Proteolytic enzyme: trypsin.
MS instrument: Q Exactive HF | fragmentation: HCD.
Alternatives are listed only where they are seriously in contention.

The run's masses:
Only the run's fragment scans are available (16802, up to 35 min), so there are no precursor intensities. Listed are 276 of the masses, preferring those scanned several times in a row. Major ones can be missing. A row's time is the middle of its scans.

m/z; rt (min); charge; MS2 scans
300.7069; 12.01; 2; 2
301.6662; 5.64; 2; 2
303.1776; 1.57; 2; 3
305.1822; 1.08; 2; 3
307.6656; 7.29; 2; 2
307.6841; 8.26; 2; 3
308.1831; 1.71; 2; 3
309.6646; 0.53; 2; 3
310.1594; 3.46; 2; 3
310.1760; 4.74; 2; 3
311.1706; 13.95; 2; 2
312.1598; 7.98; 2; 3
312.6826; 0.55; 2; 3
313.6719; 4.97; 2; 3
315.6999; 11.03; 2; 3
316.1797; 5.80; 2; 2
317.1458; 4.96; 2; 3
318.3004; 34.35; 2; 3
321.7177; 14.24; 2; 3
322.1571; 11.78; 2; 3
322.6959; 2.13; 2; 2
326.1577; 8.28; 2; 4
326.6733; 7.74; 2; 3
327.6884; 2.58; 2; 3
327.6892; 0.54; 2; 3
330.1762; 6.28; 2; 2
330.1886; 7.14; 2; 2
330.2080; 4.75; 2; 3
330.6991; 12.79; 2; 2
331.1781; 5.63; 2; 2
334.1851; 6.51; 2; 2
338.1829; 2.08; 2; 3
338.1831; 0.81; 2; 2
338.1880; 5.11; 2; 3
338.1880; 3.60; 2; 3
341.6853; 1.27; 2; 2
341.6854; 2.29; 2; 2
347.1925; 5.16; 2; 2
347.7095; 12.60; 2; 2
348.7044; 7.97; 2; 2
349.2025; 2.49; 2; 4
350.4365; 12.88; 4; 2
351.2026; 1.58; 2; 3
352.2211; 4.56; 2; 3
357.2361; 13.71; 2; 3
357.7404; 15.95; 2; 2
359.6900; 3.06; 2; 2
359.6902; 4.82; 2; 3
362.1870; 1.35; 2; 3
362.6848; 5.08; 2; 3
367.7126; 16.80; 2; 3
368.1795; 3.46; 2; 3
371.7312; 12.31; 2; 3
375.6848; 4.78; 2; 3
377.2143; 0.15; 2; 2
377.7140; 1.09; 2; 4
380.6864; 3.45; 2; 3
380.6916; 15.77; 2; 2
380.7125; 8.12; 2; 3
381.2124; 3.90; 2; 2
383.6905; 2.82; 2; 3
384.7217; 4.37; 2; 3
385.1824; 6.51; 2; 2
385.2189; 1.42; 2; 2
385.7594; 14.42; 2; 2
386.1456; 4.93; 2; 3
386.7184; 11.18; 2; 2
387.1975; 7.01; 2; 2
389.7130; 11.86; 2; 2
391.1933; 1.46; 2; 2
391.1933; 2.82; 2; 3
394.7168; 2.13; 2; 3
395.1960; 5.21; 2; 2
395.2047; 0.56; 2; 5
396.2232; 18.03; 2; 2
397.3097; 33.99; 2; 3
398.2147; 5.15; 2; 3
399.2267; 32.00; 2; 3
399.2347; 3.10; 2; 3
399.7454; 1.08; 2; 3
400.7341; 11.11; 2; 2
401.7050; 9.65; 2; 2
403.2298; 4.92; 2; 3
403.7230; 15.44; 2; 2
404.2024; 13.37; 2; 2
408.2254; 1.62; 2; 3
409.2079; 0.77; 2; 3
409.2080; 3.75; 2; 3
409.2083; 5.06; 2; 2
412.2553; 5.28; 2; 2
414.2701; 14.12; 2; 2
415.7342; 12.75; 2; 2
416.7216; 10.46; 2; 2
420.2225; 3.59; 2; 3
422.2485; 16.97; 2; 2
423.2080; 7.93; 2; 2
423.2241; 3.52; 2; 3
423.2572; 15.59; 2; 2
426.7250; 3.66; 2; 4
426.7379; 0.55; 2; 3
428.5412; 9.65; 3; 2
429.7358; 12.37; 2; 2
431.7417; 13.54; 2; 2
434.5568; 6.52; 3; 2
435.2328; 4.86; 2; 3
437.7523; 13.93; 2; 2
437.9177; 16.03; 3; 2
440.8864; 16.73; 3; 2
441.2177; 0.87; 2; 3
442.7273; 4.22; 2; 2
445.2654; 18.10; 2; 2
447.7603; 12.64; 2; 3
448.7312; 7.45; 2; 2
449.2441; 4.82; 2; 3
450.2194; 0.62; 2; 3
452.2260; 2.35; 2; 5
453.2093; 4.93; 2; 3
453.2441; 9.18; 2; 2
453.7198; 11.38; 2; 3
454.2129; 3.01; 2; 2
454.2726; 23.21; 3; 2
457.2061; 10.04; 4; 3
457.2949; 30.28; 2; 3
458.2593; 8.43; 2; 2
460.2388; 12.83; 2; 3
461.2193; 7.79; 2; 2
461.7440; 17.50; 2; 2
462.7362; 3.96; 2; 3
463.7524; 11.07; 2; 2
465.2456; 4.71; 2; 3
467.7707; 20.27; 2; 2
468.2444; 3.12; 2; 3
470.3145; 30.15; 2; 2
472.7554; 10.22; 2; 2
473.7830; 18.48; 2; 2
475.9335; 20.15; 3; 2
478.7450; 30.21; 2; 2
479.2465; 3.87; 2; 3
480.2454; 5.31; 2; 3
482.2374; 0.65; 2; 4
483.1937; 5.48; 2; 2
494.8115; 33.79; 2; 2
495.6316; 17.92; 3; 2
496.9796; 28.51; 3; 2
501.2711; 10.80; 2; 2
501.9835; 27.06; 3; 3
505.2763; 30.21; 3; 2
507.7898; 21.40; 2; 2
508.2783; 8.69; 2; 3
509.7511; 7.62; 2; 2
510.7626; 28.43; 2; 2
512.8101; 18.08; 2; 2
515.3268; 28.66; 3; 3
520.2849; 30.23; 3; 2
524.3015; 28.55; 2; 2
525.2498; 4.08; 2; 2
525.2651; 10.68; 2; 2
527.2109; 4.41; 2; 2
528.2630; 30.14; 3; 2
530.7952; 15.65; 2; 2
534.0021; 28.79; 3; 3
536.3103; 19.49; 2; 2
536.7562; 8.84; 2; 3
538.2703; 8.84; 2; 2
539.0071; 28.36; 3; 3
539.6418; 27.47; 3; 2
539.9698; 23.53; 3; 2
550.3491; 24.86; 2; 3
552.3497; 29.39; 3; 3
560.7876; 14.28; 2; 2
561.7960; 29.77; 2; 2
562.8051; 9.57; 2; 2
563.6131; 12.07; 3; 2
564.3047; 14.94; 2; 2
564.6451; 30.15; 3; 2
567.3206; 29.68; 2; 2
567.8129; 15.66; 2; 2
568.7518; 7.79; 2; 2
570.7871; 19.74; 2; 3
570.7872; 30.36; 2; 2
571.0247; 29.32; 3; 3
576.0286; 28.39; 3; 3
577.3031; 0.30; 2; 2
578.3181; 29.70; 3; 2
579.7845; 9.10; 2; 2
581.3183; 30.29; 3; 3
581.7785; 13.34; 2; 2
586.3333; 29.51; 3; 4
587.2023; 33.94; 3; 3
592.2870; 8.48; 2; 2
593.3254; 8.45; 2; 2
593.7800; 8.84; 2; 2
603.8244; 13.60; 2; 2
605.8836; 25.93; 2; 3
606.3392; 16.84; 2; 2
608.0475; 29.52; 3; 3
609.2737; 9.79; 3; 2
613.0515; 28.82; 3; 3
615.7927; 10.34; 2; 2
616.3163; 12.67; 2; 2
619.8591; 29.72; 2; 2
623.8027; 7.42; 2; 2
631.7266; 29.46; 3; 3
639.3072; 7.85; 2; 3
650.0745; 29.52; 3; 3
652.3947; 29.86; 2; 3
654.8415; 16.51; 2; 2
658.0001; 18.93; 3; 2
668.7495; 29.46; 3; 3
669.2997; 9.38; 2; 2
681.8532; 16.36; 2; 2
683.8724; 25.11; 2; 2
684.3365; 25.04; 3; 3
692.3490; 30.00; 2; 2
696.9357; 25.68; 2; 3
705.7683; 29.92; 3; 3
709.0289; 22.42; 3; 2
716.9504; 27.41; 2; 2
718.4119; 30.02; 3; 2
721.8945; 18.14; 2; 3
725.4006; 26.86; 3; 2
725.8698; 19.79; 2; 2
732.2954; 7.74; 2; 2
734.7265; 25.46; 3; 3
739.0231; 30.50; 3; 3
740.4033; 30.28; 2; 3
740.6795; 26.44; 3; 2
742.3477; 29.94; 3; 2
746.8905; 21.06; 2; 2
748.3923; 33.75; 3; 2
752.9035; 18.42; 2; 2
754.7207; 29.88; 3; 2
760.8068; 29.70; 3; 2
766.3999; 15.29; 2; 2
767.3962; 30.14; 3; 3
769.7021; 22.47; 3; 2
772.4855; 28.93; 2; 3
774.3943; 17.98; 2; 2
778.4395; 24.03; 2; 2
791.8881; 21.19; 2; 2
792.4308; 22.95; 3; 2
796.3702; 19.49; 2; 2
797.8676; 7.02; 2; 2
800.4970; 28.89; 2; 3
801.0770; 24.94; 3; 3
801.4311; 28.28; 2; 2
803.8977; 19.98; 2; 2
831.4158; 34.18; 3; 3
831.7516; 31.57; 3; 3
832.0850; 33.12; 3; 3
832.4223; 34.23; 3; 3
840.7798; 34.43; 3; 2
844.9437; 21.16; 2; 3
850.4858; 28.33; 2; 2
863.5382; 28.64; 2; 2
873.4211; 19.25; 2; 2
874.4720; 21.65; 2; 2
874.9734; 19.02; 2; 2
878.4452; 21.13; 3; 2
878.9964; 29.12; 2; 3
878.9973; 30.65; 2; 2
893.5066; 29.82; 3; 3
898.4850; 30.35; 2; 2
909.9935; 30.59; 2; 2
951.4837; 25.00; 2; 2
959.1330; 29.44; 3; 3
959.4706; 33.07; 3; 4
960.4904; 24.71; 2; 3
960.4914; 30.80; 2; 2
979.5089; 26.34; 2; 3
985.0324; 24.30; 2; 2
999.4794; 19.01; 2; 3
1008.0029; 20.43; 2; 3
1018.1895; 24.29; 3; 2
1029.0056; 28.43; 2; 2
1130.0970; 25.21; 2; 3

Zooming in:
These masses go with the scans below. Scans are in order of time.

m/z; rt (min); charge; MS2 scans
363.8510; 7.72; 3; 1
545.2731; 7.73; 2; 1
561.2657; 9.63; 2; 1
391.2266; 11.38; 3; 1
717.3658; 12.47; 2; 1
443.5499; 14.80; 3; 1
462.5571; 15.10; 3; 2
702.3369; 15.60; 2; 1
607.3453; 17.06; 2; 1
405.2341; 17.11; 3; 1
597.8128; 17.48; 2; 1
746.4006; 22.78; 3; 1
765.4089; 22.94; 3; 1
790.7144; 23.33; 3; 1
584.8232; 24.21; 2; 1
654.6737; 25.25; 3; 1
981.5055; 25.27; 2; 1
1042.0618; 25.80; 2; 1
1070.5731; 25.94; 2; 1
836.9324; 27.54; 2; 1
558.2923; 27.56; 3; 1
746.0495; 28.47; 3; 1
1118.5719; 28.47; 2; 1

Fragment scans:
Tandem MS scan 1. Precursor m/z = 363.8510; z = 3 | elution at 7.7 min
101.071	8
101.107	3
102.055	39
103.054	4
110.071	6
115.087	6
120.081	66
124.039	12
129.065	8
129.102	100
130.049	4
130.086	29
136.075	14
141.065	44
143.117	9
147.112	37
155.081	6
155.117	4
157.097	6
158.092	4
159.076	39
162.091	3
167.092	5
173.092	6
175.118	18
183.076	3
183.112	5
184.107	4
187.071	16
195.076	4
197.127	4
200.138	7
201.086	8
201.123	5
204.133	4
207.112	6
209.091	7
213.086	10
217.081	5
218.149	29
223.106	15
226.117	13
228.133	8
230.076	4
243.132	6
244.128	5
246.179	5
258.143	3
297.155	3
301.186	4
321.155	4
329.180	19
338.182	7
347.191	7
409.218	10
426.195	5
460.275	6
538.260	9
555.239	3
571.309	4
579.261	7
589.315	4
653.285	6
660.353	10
Match: GEDKAEIEAK (very strong)
Marked peaks: immonium K = 101.107, immonium E = 102.055, y1-18 = 129.102, y1-17 = 130.086, y1 = 147.112, a2 = 159.076, b2 = 187.071, y2-18 = 200.138, y2-17 = 201.123, y2 = 218.149, y3-18 = 329.180, y3 = 347.191, y4 = 460.275, y5-18 = 571.309, y5 = 589.315, y6 = 660.353

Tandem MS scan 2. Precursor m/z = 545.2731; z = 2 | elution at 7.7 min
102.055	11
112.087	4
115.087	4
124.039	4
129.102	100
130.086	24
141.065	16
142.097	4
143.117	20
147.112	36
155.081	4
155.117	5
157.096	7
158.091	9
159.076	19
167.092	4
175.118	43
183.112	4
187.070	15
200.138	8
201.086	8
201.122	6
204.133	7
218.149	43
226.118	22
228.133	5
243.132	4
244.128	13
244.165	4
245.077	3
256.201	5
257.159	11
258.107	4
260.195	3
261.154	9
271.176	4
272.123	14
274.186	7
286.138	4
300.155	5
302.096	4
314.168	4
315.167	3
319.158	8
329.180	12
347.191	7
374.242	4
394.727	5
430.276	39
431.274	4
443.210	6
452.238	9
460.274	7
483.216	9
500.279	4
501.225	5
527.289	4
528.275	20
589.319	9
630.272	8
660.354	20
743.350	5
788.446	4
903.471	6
Same neutral mass as scan 1, in a different charge state and at about the same time. Recurring here: that scan's b2, y1, y2, y3, y4, y5 and y6.
Match: GEDKAEIEAK (very strong)
Marked peaks: immonium E = 102.055, y1-18 = 129.102, y1-17 = 130.086, y1 = 147.112, a2 = 159.076, b2 = 187.070, y2-18 = 200.138, y2-17 = 201.122, y2 = 218.149, b3 = 302.096, internal AEI = 314.168, internal DKA = 315.167, y3-18 = 329.180, y3 = 347.191, y7^2 = 394.727, internal AEIE = 443.210, y8^2 = 452.238, y4 = 460.274, b5-18 = 483.216, b5 = 501.225, y5 = 589.319, b6 = 630.272, y6 = 660.354, b7 = 743.350, y7 = 788.446, y8 = 903.471

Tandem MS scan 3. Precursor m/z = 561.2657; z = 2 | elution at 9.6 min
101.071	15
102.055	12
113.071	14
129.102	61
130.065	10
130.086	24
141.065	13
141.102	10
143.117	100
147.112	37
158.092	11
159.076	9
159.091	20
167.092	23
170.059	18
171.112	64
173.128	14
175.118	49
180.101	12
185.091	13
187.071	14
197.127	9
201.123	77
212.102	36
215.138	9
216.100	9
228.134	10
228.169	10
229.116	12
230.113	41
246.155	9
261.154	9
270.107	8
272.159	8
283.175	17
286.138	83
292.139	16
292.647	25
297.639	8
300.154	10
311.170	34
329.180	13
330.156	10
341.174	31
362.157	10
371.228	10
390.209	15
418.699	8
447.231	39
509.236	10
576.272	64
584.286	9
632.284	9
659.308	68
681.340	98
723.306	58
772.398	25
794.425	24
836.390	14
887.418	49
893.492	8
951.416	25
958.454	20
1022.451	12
Match: VADIM[Oxidation]ESNAR (very strong)
Marked peaks: immonium E = 102.055, a2 = 143.117, y1-17 = 158.092, b2 = 171.112, y1 = 175.118, y2 = 246.155, b3 = 286.138, internal ADI = 300.154, y6-64^2 = 330.156, y6^2 = 362.157, y7^2 = 418.699, y4 = 447.231, y5 = 576.272, y6-64 = 659.308, y6 = 723.306, y7 = 836.390, y8-64 = 887.418, y8 = 951.416, y9-64 = 958.454, y9 = 1022.451

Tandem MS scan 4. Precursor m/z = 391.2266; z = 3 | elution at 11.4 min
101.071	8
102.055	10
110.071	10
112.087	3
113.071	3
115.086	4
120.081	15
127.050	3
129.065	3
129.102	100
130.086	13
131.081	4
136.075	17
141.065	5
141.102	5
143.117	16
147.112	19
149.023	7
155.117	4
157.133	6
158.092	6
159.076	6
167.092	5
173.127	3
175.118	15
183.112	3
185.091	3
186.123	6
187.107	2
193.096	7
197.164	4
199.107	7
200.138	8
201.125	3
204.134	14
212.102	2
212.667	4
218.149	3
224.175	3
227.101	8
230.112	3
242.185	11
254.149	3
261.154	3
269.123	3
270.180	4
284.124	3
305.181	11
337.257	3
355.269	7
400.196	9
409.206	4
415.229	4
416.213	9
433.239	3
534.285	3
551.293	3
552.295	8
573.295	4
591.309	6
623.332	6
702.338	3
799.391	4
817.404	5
Match: LKIPEGTQTGK (very strong)
Marked peaks: immonium Q = 101.071, immonium E = 102.055, y1-18 = 129.102, y1-17 = 130.086, y1 = 147.112, y2-18 = 186.123, y2-17 = 187.107, y2 = 204.134, b4-17^2 = 218.149, b2-18 = 224.175, b2 = 242.185, internal PEG = 284.124, y3 = 305.181, b3-18 = 337.257, b3 = 355.269, y8-18^2 = 400.196, y8^2 = 409.206, y4-18 = 415.229, y4-17 = 416.213, y4 = 433.239, y5 = 534.285, y6-18 = 573.295, y6 = 591.309, y7-18 = 702.338, y8-18 = 799.391, y8 = 817.404

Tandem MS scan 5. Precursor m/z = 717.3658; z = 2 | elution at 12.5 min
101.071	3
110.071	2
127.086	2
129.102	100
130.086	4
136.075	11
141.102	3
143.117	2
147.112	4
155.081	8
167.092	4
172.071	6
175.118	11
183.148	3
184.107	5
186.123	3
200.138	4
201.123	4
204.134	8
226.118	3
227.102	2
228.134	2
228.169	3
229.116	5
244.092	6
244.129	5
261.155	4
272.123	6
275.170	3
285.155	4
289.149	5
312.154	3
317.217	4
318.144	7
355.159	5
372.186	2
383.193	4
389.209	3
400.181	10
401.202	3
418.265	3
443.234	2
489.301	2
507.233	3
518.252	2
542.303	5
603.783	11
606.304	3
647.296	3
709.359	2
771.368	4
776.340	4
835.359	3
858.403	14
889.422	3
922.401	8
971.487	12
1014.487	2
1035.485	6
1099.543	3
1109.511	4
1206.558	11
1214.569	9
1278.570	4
Match: KVPGYLEEEGANK (very strong)
Marked peaks: y1-18 = 129.102, y1-17 = 130.086, immonium Y = 136.075, y1 = 147.112, b2 = 228.169, y2-17 = 244.129, y2 = 261.155, y4-17 = 372.186, y4 = 389.209, y5 = 518.252, y11^2 = 603.783, y6 = 647.296, y7 = 776.340, y8 = 889.422, y10 = 1109.511, y11 = 1206.558

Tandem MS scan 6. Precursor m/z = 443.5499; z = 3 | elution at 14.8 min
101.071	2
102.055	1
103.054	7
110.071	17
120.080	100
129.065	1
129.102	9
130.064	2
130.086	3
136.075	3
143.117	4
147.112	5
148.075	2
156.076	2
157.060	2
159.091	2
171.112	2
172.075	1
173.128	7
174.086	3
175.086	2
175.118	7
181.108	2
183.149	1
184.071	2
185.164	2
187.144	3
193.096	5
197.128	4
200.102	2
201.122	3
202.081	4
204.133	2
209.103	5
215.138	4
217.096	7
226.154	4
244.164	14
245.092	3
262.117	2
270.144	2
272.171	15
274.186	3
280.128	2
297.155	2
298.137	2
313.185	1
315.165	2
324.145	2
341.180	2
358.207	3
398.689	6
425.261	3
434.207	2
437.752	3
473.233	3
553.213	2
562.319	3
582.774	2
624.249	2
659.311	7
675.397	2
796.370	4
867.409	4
Match: FNSLAHWDNPK (very strong)
Marked peaks: immonium H = 110.071, immonium F = 120.080, y1-18 = 129.102, y1-17 = 130.086, y1 = 147.112, immonium W = 159.091, internal SL-28 = 173.128, internal NS-28 = 174.086, internal AH-28 = 181.108, internal NS-18 = 184.071, internal SL = 201.122, internal NS = 202.081, internal AH = 209.103, y2-18 = 226.154, y2 = 244.164, b2-17 = 245.092, b2 = 262.117, internal NSL-18 = 297.155, internal NSL = 315.165, internal HW = 324.145, y3-17 = 341.180, y3 = 358.207, y6^2 = 398.689, y7^2 = 434.207, y4 = 473.233, internal HWDN = 553.213, y10-17^2 = 582.774, y5 = 659.311, y6 = 796.370, y7 = 867.409

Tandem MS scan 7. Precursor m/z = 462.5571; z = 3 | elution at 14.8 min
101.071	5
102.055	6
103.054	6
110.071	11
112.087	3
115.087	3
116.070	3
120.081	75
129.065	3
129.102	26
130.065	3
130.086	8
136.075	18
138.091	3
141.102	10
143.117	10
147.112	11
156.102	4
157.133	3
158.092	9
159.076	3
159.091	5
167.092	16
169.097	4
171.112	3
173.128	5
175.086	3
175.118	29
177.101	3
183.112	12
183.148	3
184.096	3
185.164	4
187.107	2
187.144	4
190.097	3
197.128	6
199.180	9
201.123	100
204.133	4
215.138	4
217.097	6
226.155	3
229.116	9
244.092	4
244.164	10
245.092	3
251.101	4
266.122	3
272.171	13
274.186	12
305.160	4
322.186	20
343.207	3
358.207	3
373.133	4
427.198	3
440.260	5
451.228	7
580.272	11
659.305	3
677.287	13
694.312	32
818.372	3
Against scan 6, this peptide measures about 57.02 Da heavier. Recurring here: that scan's y1, y2, y3 and y5. Shifted by that mass, divided by the ion's charge: scan 6's y6^2 to 427.198.
Match: FNSLAH[Carbamidomethyl]WDNPK (moderate); else [Carbamidomethyl]-FNSLAHWDNPK (very weak)
The site of the modification is ambiguous.
Marked peaks, assuming the first: immonium H = 110.071, immonium F = 120.081, y1-18 = 129.102, y1-17 = 130.086, y1 = 147.112, immonium W = 159.091, y2-18 = 226.155, y2 = 244.164, b2-17 = 245.092, y3 = 358.207, y6^2 = 427.198, y5 = 659.305

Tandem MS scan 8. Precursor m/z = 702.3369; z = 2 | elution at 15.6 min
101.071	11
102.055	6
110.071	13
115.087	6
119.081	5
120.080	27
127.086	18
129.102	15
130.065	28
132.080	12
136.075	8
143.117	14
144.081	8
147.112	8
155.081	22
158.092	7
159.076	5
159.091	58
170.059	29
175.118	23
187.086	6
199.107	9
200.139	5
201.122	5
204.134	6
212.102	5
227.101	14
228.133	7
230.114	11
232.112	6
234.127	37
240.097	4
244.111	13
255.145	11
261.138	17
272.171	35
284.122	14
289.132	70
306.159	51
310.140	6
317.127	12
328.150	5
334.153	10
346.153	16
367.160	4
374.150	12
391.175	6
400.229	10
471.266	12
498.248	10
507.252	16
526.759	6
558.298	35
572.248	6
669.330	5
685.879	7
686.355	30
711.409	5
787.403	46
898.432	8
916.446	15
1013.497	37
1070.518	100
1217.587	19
Match: WFGPETQSAQPR (very strong)
Marked peaks: immonium Q = 101.071, immonium E = 102.055, immonium F = 120.080, internal GP-28 = 127.086, internal GP = 155.081, y1-17 = 158.092, internal SA = 159.076, immonium W = 159.091, y1 = 175.118, internal PE-28 = 199.107, internal TQ-18 = 212.102, internal PE = 227.101, internal TQ = 230.114, y2-17 = 255.145, y2 = 272.171, internal GPE = 284.122, a2 = 306.159, internal PET-18 = 310.140, internal PET = 328.150, b2 = 334.153, b3 = 391.175, y3 = 400.229, y4 = 471.266, y9-18^2 = 498.248, y9^2 = 507.252, y10-18^2 = 526.759, y5 = 558.298, y6-17 = 669.330, y6 = 686.355, y7 = 787.403, y8-18 = 898.432, y8 = 916.446, y9 = 1013.497, y10 = 1070.518, y11 = 1217.587

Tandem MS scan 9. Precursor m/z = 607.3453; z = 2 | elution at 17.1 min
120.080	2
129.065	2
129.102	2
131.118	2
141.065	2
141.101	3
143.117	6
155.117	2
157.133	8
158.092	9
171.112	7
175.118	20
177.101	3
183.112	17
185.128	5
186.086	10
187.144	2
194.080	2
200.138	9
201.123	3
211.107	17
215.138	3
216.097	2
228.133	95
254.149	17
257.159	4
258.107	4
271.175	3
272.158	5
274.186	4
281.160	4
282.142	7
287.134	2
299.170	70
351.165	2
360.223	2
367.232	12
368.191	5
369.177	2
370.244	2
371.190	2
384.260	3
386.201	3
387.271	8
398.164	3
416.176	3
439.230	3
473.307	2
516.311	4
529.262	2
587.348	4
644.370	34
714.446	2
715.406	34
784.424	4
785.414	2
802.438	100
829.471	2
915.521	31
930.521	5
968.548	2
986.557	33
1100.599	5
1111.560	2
Match: LNALSAGAEIVR (very strong)
Marked peaks: internal AG = 129.065, internal AL-28 = 157.133, y1-17 = 158.092, y1 = 175.118, internal LS-18 = 183.112, internal AL = 185.128, internal NA = 186.086, a2 = 200.138, internal LS = 201.123, b2-17 = 211.107, internal SAG = 216.097, b2 = 228.133, internal ALS-18 = 254.149, y2-17 = 257.159, internal GAE = 258.107, a3 = 271.175, internal ALS = 272.158, y2 = 274.186, b3-18 = 281.160, b3-17 = 282.142, internal SAGA = 287.134, b3 = 299.170, y3-17 = 370.244, internal GAEI = 371.190, internal NALS = 386.201, y3 = 387.271, y4 = 516.311, y5 = 587.348, y6 = 644.370, y7 = 715.406, y8-18 = 784.424, y8-17 = 785.414, y8 = 802.438, y9 = 915.521, y10-18 = 968.548, y10 = 986.557, y11 = 1100.599

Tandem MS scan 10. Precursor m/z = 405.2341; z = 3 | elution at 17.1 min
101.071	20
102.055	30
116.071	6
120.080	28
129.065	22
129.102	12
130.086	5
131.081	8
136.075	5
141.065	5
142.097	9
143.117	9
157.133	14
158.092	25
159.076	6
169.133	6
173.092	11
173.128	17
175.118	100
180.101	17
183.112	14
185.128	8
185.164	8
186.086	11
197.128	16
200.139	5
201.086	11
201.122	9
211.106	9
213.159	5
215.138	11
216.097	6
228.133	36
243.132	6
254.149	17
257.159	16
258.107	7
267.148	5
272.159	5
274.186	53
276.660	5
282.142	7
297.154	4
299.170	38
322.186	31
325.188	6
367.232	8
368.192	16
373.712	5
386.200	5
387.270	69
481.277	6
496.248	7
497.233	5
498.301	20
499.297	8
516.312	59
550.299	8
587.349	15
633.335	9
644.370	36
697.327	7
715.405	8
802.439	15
Same neutral mass as scan 9, at another charge and at about the same time. The peaks in common include that scan's y1, y2, y3, y4, y5, y6, y7 and y8.
Match: LNALSAGAEIVR (very strong)
Marked peaks: internal AG-28 = 101.071, immonium E = 102.055, internal AG = 129.065, internal SA-28 = 131.081, internal SA-18 = 141.065, internal AL-28 = 157.133, y1-17 = 158.092, internal SA = 159.076, internal AE-28 = 173.092, internal LS-28 = 173.128, y1 = 175.118, internal LS-18 = 183.112, internal AL = 185.128, internal IV-28 = 185.164, internal NA = 186.086, a2 = 200.139, internal AE = 201.086, internal LS = 201.122, b2-17 = 211.106, internal IV = 213.159, internal EI-28 = 215.138, internal SAG = 216.097, b2 = 228.133, internal EI = 243.132, internal ALS-18 = 254.149, y2-17 = 257.159, internal GAE = 258.107, internal ALS = 272.159, y2 = 274.186, b3-17 = 282.142, b3 = 299.170, internal NALS = 386.200, y3 = 387.270, b5-18 = 481.277, y4-18 = 498.301, y4 = 516.312, y5 = 587.349, y6 = 644.370, y7 = 715.405, y8 = 802.439

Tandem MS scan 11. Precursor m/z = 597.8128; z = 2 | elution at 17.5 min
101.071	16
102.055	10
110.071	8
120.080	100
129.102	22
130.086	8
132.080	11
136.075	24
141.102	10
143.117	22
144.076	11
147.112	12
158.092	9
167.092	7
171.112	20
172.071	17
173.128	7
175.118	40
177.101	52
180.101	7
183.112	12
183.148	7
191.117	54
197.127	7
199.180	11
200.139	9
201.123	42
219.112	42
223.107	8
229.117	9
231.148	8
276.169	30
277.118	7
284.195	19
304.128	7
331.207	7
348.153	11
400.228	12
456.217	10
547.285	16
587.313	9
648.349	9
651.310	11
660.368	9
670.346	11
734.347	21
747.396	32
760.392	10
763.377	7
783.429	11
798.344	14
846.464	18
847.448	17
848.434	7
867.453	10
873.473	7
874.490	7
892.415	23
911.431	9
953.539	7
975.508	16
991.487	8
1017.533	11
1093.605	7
Match: IGLLM[Oxidation]DM[Oxidation]TLR (very strong)
Marked peaks: a2 = 143.117, y1-17 = 158.092, b2 = 171.112, y1 = 175.118, b3 = 284.195, y7^2 = 456.217, y5-64 = 587.313, y5 = 651.310, y6-64 = 734.347, y6 = 798.344, y7 = 911.431, y9-64 = 1017.533

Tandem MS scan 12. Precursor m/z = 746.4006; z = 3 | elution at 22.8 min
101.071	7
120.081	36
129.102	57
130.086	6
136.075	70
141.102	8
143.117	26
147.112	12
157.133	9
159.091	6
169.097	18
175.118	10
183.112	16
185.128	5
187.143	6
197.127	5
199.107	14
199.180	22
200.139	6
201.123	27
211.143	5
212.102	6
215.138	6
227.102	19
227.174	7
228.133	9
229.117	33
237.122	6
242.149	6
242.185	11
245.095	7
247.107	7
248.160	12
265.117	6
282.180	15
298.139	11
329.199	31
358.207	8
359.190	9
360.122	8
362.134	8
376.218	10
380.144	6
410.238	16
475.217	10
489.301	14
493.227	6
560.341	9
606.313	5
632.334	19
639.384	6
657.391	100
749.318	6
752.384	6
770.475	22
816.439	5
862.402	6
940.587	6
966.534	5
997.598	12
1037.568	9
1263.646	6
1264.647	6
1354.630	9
Match: LDYTLKPM[Oxidation]DFGGIIPALQTK (very strong)
Marked peaks: immonium Q = 101.071, immonium F = 120.081, y1-18 = 129.102, y1-17 = 130.086, immonium Y = 136.075, internal PA-28 = 141.102, y1 = 147.112, internal AL-28 = 157.133, internal PA = 169.097, internal AL = 185.128, internal TL-28 = 187.143, internal TL-18 = 197.127, internal II-28 = 199.180, a2 = 201.123, internal IP = 211.143, internal TL = 215.138, internal II = 227.174, internal GGI = 228.133, b2 = 229.117, internal YT-28 = 237.122, internal LQ = 242.149, internal LK = 242.185, internal PM[Oxidation] = 245.095, internal YT-18 = 247.107, y2 = 248.160, internal YT = 265.117, internal IPA = 282.180, y6^2 = 329.199, y3-18 = 358.207, y3-17 = 359.190, internal PM[Oxidation]D = 360.122, internal DYT-18 = 362.134, y3 = 376.218, internal DYT = 380.144, internal PALQ = 410.238, b4-18 = 475.217, y4 = 489.301, b4 = 493.227, y5 = 560.341, b5 = 606.313, y6-18 = 639.384, y6 = 657.391, y7 = 770.475, y15^2 = 816.439, y9 = 940.587, y10 = 997.598, b12 = 1354.630

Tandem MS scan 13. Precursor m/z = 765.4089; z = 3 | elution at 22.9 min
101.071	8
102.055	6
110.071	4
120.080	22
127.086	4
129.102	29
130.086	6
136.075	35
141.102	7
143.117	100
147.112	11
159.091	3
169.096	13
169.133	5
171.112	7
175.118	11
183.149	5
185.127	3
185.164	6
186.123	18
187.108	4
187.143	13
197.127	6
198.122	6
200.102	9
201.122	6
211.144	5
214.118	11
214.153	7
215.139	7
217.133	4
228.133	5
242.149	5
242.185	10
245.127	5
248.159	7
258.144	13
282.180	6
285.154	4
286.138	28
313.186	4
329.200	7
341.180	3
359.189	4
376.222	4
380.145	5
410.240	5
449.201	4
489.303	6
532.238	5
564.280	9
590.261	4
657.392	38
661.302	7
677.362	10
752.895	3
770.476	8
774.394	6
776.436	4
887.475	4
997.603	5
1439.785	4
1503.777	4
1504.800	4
Relative to scan 12, this peptide measures about 57.02 Da heavier. Recurring here: that scan's y1, y2, y3, y4, y6, y6^2, y7 and y10. Moved by the same mass: that scan's b2 to 286.138.
Match: [Carbamidomethyl]-LDYTLKPM[Oxidation]DFGGIIPALQTK (strong)
Marked peaks: immonium Q = 101.071, immonium F = 120.080, y1-18 = 129.102, y1-17 = 130.086, immonium Y = 136.075, internal PA-28 = 141.102, a1 = 143.117, y1 = 147.112, internal PA = 169.096, b1 = 171.112, internal IP-28 = 183.149, internal AL = 185.127, internal TL-28 = 187.143, internal TL-18 = 197.127, internal IP = 211.144, internal LQ-28 = 214.153, internal TL = 215.139, internal GGI = 228.133, internal LQ = 242.149, internal LK = 242.185, y2 = 248.159, a2 = 258.144, internal IPA = 282.180, b2 = 286.138, internal ALQ = 313.186, y6^2 = 329.200, y3-17 = 359.189, y3 = 376.222, internal DYT = 380.145, internal PALQ = 410.240, b3 = 449.201, y4 = 489.303, b4-18 = 532.238, y6 = 657.392, y7 = 770.476, b6-17 = 774.394, y10 = 997.603, y14-64 = 1439.785, y14 = 1503.777

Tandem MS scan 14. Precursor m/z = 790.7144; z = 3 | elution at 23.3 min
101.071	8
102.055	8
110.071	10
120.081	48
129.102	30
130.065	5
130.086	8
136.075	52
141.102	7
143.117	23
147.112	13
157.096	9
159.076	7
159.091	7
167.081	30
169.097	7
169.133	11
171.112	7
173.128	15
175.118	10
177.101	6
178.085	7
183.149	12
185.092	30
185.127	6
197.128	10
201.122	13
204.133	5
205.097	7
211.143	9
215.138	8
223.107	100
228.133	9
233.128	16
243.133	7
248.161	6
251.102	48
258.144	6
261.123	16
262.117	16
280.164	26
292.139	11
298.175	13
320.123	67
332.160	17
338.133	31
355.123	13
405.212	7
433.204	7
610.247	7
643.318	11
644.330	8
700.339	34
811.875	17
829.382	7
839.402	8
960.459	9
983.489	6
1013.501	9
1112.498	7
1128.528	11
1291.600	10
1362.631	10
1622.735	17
Match: SYSLPSLPYAYDALEPH[Carbamidomethyl]FDK (moderate)
Marked peaks: immonium E = 102.055, immonium H = 110.071, immonium F = 120.081, y1-18 = 129.102, y1-17 = 130.086, immonium Y = 136.075, y1 = 147.112, internal PS-28 = 157.096, internal PS-18 = 167.081, internal SL-28 = 173.128, internal LP-28 = 183.149, internal PS = 185.092, internal AL = 185.127, internal SL = 201.122, internal LP = 211.143, internal LE-28 = 215.138, a2 = 223.107, internal PY-28 = 233.128, internal LE = 243.133, b2 = 251.102, internal PY = 261.123, internal SLP-18 = 280.164, internal PH[Carbamidomethyl] = 292.139, internal SLP = 298.175, b3-18 = 320.123, internal PYA = 332.160, b3 = 338.133, b4-18 = 433.204, internal PYAYD = 610.247, y5 = 700.339, y13^2 = 811.875, y6 = 829.382, y16^2 = 960.459, y8 = 1013.501, y9 = 1128.528, y10 = 1291.600, y11 = 1362.631, y13 = 1622.735

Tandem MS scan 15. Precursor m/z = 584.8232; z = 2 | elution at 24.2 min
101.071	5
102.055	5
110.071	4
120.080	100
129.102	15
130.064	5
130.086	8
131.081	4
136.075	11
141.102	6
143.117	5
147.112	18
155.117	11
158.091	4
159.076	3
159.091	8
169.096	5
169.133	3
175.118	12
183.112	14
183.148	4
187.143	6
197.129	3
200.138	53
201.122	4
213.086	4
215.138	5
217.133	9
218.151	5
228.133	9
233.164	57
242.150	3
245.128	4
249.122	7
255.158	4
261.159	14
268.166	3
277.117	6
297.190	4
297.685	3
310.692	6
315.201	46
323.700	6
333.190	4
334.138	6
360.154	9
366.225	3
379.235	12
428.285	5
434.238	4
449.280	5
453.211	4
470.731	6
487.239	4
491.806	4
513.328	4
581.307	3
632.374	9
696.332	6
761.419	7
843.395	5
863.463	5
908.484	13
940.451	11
Match: FIFEGFLPAK (very strong)
Marked peaks: immonium E = 102.055, immonium F = 120.080, y1-18 = 129.102, y1-17 = 130.086, internal PA-28 = 141.102, y1 = 147.112, internal PA = 169.096, y2-18 = 200.138, y2-17 = 201.122, y2 = 218.151, a2 = 233.164, internal FE-28 = 249.122, b2 = 261.159, internal FE = 277.117, y3-18 = 297.190, y3 = 315.201, internal FEG = 334.138, y4 = 428.285, y6 = 632.374, y7 = 761.419, y8 = 908.484

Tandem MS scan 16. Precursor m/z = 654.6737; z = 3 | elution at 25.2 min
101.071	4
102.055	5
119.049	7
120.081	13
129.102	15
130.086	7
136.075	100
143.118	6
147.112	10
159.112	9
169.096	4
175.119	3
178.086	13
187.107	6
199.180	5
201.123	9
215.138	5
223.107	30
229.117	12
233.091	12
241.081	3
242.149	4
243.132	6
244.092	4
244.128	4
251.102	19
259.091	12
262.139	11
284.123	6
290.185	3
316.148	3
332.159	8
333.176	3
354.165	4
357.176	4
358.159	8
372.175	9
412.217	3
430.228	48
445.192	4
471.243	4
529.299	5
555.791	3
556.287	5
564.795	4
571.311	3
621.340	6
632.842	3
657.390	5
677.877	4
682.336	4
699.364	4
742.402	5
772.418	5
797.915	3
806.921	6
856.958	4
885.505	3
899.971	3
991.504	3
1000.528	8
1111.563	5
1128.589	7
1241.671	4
Match: YSVEELIQDLDKVPADK (very strong)
Marked peaks: immonium Q = 101.071, immonium E = 102.055, y1-18 = 129.102, y1-17 = 130.086, immonium Y = 136.075, y1 = 147.112, internal SV-28 = 159.112, internal PA = 169.096, internal SV = 187.107, internal VE-28 = 201.123, internal EL-28 = 215.138, a2 = 223.107, internal VE = 229.117, b2-18 = 233.091, internal EE-18 = 241.081, internal IQ = 242.149, internal EL = 243.132, internal QD = 244.092, y2-18 = 244.128, b2 = 251.102, internal EE = 259.091, y2 = 262.139, internal PAD = 284.123, y3-17 = 316.148, b3-18 = 332.159, y3 = 333.176, internal EEL-18 = 354.165, internal IQD = 357.176, internal VEE = 358.159, internal EEL = 372.175, y4-18 = 412.217, y4 = 430.228, internal SVEE = 445.192, internal VEEL = 471.243, y5 = 529.299, y10-18^2 = 555.791, y10-17^2 = 556.287, y10^2 = 564.795, y15^3 = 571.311, y11^2 = 621.340, y6 = 657.390, y12^2 = 677.877, y13^2 = 742.402, y7 = 772.418, y14-18^2 = 797.915, y14^2 = 806.921, y8 = 885.505, y16^2 = 899.971, y9 = 1000.528, y10-17 = 1111.563, y10 = 1128.589, y11 = 1241.671

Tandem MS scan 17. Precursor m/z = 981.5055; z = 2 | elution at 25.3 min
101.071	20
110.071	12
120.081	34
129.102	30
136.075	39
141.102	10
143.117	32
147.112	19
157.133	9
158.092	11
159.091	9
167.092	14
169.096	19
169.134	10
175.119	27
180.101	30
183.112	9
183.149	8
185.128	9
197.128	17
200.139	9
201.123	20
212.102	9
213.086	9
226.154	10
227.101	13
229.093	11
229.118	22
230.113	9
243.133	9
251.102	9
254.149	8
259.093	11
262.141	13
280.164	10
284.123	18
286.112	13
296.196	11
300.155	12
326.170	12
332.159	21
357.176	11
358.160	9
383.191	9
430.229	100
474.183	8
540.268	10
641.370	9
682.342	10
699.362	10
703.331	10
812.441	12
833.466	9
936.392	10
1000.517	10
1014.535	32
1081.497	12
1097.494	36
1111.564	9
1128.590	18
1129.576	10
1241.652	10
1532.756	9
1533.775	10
The same neutral mass as scan 16, at another charge and at about the same time. Shared peaks include scan 16's b2, y1, y2, y4, y9, y10 and y11.
Match: YSVEELIQDLDKVPADK (strong)
Marked peaks: immonium Q = 101.071, y1-18 = 129.102, immonium Y = 136.075, y1 = 147.112, b2 = 251.102, y2 = 262.141, internal PAD = 284.123, b3-18 = 332.159, internal IQD = 357.176, internal VEE = 358.160, internal VPAD = 383.191, y4 = 430.229, b6-18 = 703.331, y9 = 1000.517, y10-17 = 1111.564, y10 = 1128.590, y11 = 1241.652, b13 = 1532.756

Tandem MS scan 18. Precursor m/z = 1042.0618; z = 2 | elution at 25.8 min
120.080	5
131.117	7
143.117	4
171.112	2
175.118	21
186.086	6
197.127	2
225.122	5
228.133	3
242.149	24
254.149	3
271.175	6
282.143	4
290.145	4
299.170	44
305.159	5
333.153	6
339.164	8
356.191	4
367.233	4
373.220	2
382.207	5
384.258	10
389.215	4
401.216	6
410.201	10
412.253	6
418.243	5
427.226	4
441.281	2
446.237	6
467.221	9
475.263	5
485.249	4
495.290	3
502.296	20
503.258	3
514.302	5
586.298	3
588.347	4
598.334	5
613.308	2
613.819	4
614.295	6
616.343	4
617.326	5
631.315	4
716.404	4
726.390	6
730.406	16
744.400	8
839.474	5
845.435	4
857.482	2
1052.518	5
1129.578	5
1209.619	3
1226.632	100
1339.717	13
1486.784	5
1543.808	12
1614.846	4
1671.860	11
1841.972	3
Match: IQGIGAGFIPGNLDLDLVDR (very strong)
Marked peaks: immonium F = 120.080, internal GI-28 = 143.117, internal GI = 171.112, y1 = 175.118, internal QG = 186.086, b2-17 = 225.122, internal NL = 228.133, b2 = 242.149, a3 = 271.175, b3-17 = 282.143, y2 = 290.145, b3 = 299.170, internal GAGF = 333.153, internal QGIG = 356.191, internal IPGN = 382.207, a4 = 384.258, y3 = 389.215, b4 = 412.253, y4 = 502.296, y11^2 = 613.819, y5 = 617.326, a8 = 716.404, b8-18 = 726.390, y6 = 730.406, b8 = 744.400, b9-18 = 839.474, y7 = 845.435, b9 = 857.482, y10 = 1129.578, y11 = 1226.632, y12 = 1339.717, y13 = 1486.784, y14 = 1543.808, y15 = 1614.846, y16 = 1671.860, y18 = 1841.972

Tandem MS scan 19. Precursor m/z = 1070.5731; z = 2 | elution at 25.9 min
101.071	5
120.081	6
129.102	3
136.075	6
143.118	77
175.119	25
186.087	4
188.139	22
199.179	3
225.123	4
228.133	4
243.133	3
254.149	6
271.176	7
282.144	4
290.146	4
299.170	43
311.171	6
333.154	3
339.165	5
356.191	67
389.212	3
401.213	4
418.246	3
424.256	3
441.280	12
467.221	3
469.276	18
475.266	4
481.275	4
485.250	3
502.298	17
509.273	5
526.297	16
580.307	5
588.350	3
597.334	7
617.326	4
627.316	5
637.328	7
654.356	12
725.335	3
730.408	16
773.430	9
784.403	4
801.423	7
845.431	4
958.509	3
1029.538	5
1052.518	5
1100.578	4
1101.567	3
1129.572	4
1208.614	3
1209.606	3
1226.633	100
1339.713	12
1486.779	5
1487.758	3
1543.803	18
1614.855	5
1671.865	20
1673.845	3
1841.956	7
Against scan 18, the neutral mass is about 57.02 Da heavier. Shared peaks include that scan's y10, y11, y12, y13, y14, y15, y16 and y18. Moved by the same mass: scan 18's b2 to 299.170, b3 to 356.191, b4 to 469.276, b8 to 801.423.
Match: [Carbamidomethyl]-IQGIGAGFIPGNLDLDLVDR (weak)
Marked peaks: immonium Q = 101.071, immonium F = 120.081, a1 = 143.118, y1 = 175.119, internal QG = 186.087, internal NL = 228.133, a2 = 271.176, b2-17 = 282.144, y2 = 290.146, b2 = 299.170, internal GAGF = 333.154, b3-17 = 339.165, b3 = 356.191, y3 = 389.212, a4 = 441.280, b4 = 469.276, y4 = 502.298, b5-17 = 509.273, b5 = 526.297, b6-17 = 580.307, b6 = 597.334, y5 = 617.326, b7-17 = 637.328, b7 = 654.356, y6 = 730.408, a8 = 773.430, b8-17 = 784.403, b8 = 801.423, y7 = 845.431, y8 = 958.509, y10 = 1129.572, y11-18 = 1208.614, y11-17 = 1209.606, y11 = 1226.633, y12 = 1339.713, y13 = 1486.779, y14 = 1543.803, y15 = 1614.855, y16 = 1671.865, y18 = 1841.956

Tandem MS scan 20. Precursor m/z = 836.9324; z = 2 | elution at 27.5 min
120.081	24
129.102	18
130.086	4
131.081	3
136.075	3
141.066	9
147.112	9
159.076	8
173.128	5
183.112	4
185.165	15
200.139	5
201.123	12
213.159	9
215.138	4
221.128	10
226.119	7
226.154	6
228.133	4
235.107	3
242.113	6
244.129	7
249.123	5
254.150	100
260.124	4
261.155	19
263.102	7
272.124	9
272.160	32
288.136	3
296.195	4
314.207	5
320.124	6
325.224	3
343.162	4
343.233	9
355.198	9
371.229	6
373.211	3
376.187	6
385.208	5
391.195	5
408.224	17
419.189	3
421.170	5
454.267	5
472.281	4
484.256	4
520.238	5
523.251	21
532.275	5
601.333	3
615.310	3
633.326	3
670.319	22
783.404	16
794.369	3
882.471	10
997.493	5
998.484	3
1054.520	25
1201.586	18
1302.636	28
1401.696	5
Match: GTLVTFGDVLFDFNK (very strong)
Marked peaks: immonium F = 120.081, y1-18 = 129.102, y1-17 = 130.086, a2 = 131.081, b2-18 = 141.066, y1 = 147.112, b2 = 159.076, internal VT-28 = 173.128, internal VT-18 = 183.112, internal LV-28 = 185.165, internal VT = 201.123, internal LV = 213.159, internal TL = 215.138, internal TF-28 = 221.128, internal FD-28 = 235.107, y2-17 = 244.129, internal TF = 249.123, b3-18 = 254.150, y2 = 261.155, internal FD = 263.102, internal GDV = 272.124, b3 = 272.160, internal TLV-18 = 296.195, internal TLV = 314.207, internal FGD = 320.124, a4 = 343.233, b4 = 371.229, internal LFD = 376.187, internal GDVL = 385.208, y3-17 = 391.195, y3 = 408.224, internal FGDV = 419.189, internal TFGD = 421.170, b5-18 = 454.267, b5 = 472.281, y4 = 523.251, b6-18 = 601.333, y5 = 670.319, y6 = 783.404, y7 = 882.471, y8 = 997.493, y9 = 1054.520, y10 = 1201.586, y11 = 1302.636, y12 = 1401.696

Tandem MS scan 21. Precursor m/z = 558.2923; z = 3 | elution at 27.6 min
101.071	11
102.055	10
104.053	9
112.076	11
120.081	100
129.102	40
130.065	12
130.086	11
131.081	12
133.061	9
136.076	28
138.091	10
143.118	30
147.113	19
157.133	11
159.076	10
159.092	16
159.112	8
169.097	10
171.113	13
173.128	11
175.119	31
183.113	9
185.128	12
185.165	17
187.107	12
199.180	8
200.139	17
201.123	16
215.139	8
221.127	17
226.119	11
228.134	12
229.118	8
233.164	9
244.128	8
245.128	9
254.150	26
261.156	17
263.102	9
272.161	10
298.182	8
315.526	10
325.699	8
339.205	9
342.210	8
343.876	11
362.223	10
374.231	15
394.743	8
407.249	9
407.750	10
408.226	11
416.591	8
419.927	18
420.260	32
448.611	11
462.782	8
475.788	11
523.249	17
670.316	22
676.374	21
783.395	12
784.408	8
The same neutral mass as scan 20, at another charge and at about the same time. Recurring here: scan 20's b2, b3, y1, y2, y3, y4, y5 and y6.
Match: GTLVTFGDVLFDFNK (very strong)
Marked peaks: immonium F = 120.081, y1-18 = 129.102, y1-17 = 130.086, y2^2 = 131.081, y1 = 147.113, b2 = 159.076, y2-17 = 244.128, b3-18 = 254.150, y2 = 261.156, b3 = 272.161, y3 = 408.226, y4 = 523.249, y5 = 670.316, b7 = 676.374, y6 = 783.395

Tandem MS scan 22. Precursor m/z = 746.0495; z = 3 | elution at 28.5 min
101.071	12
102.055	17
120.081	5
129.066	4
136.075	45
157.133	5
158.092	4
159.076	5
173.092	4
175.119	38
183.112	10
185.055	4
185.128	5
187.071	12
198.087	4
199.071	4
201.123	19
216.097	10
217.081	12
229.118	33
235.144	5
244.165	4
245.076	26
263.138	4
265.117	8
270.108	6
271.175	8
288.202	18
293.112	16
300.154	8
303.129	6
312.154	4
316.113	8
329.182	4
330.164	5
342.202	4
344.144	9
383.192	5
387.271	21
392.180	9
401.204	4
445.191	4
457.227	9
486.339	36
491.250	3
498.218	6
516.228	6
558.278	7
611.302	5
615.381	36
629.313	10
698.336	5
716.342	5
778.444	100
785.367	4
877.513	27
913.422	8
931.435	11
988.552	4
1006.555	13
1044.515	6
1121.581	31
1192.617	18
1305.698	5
Match: LDLDTASSQLADEVYEVVLR (very strong)
Marked peaks: immonium Q = 101.071, immonium E = 102.055, immonium Y = 136.075, internal LA-28 = 157.133, y1-17 = 158.092, internal AS = 159.076, internal TA = 173.092, y1 = 175.119, internal LA = 185.128, internal AD = 187.071, internal SQ-18 = 198.087, internal DT-18 = 199.071, a2 = 201.123, internal SQ = 216.097, internal DT = 217.081, b2 = 229.118, internal VY-28 = 235.144, internal DE = 245.076, internal VY = 263.138, internal YE-28 = 265.117, y2-17 = 271.175, y2 = 288.202, internal YE = 293.112, internal LAD = 300.154, internal SSQ = 303.129, internal LDT-18 = 312.154, internal ADE = 316.113, internal SQL = 329.182, internal LDT = 330.164, b3 = 342.202, internal DLD = 344.144, y3 = 387.271, internal EVY = 392.180, internal LDTA = 401.204, internal DLDT = 445.191, b4 = 457.227, y4 = 486.339, internal VYEV = 491.250, b5 = 558.278, b6-18 = 611.302, y5 = 615.381, b6 = 629.313, b7-18 = 698.336, b7 = 716.342, y6 = 778.444, b8-18 = 785.367, y7 = 877.513, b9-18 = 913.422, b9 = 931.435, y8-18 = 988.552, y8 = 1006.555, b10 = 1044.515, y9 = 1121.581, y10 = 1192.617, y11 = 1305.698

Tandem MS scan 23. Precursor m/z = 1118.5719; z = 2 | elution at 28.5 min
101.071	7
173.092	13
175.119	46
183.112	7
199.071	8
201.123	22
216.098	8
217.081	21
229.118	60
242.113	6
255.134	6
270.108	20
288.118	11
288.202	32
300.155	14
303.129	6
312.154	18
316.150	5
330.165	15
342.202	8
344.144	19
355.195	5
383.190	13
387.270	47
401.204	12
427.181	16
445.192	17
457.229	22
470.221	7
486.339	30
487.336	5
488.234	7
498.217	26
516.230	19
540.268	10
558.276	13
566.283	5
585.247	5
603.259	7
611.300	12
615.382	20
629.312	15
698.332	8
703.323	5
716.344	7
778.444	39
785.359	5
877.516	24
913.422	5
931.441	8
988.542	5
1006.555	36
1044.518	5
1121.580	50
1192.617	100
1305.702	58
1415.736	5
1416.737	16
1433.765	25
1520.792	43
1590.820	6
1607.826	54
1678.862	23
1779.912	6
The same neutral mass as scan 22, at another charge and at about the same time. The peaks in common include scan 22's y4, y5, y6, y7, y8, y9, y10 and y11.
Match: LDLDTASSQLADEVYEVVLR (very strong)
Marked peaks: immonium Q = 101.071, internal TA = 173.092, y1 = 175.119, internal DT-18 = 199.071, a2 = 201.123, internal SQ = 216.098, internal DT = 217.081, b2 = 229.118, internal DTA-18 = 270.108, internal DTA = 288.118, y2 = 288.202, internal LAD = 300.155, internal SSQ = 303.129, internal LDT-18 = 312.154, internal LDT = 330.165, b3 = 342.202, internal DLD = 344.144, y3 = 387.270, internal LDTA = 401.204, internal DLDT = 445.192, b4 = 457.229, y4 = 486.339, b5-18 = 540.268, b5 = 558.276, b6-18 = 611.300, y5 = 615.382, b6 = 629.312, b7-18 = 698.332, b7 = 716.344, y6 = 778.444, b8-18 = 785.359, y7 = 877.516, b9-18 = 913.422, b9 = 931.441, y8-18 = 988.542, y8 = 1006.555, b10 = 1044.518, y9 = 1121.580, y10 = 1192.617, y11 = 1305.702, y12-17 = 1416.737, y12 = 1433.765, y13 = 1520.792, y14 = 1607.826, y15 = 1678.862, y16 = 1779.912

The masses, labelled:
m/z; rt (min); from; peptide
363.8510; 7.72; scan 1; GEDKAEIEAK
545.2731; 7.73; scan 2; GEDKAEIEAK
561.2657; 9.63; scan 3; VADIM[Oxidation]ESNAR
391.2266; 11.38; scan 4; LKIPEGTQTGK
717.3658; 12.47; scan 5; KVPGYLEEEGANK
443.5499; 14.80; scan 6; FNSLAHWDNPK
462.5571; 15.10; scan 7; FNSLAH[Carbamidomethyl]WDNPK (uncertain)
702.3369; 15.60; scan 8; WFGPETQSAQPR
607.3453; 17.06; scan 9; LNALSAGAEIVR
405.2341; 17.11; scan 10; LNALSAGAEIVR
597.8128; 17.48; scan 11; IGLLM[Oxidation]DM[Oxidation]TLR
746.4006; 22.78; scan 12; LDYTLKPM[Oxidation]DFGGIIPALQTK
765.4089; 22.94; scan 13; [Carbamidomethyl]-LDYTLKPM[Oxidation]DFGGIIPALQTK
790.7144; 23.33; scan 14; SYSLPSLPYAYDALEPH[Carbamidomethyl]FDK (uncertain)
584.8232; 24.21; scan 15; FIFEGFLPAK
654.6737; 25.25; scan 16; YSVEELIQDLDKVPADK
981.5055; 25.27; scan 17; YSVEELIQDLDKVPADK
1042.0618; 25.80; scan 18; IQGIGAGFIPGNLDLDLVDR
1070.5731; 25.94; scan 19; [Carbamidomethyl]-IQGIGAGFIPGNLDLDLVDR (uncertain)
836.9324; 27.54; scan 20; GTLVTFGDVLFDFNK
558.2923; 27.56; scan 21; GTLVTFGDVLFDFNK
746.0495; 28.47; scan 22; LDLDTASSQLADEVYEVVLR
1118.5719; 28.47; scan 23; LDLDTASSQLADEVYEVVLR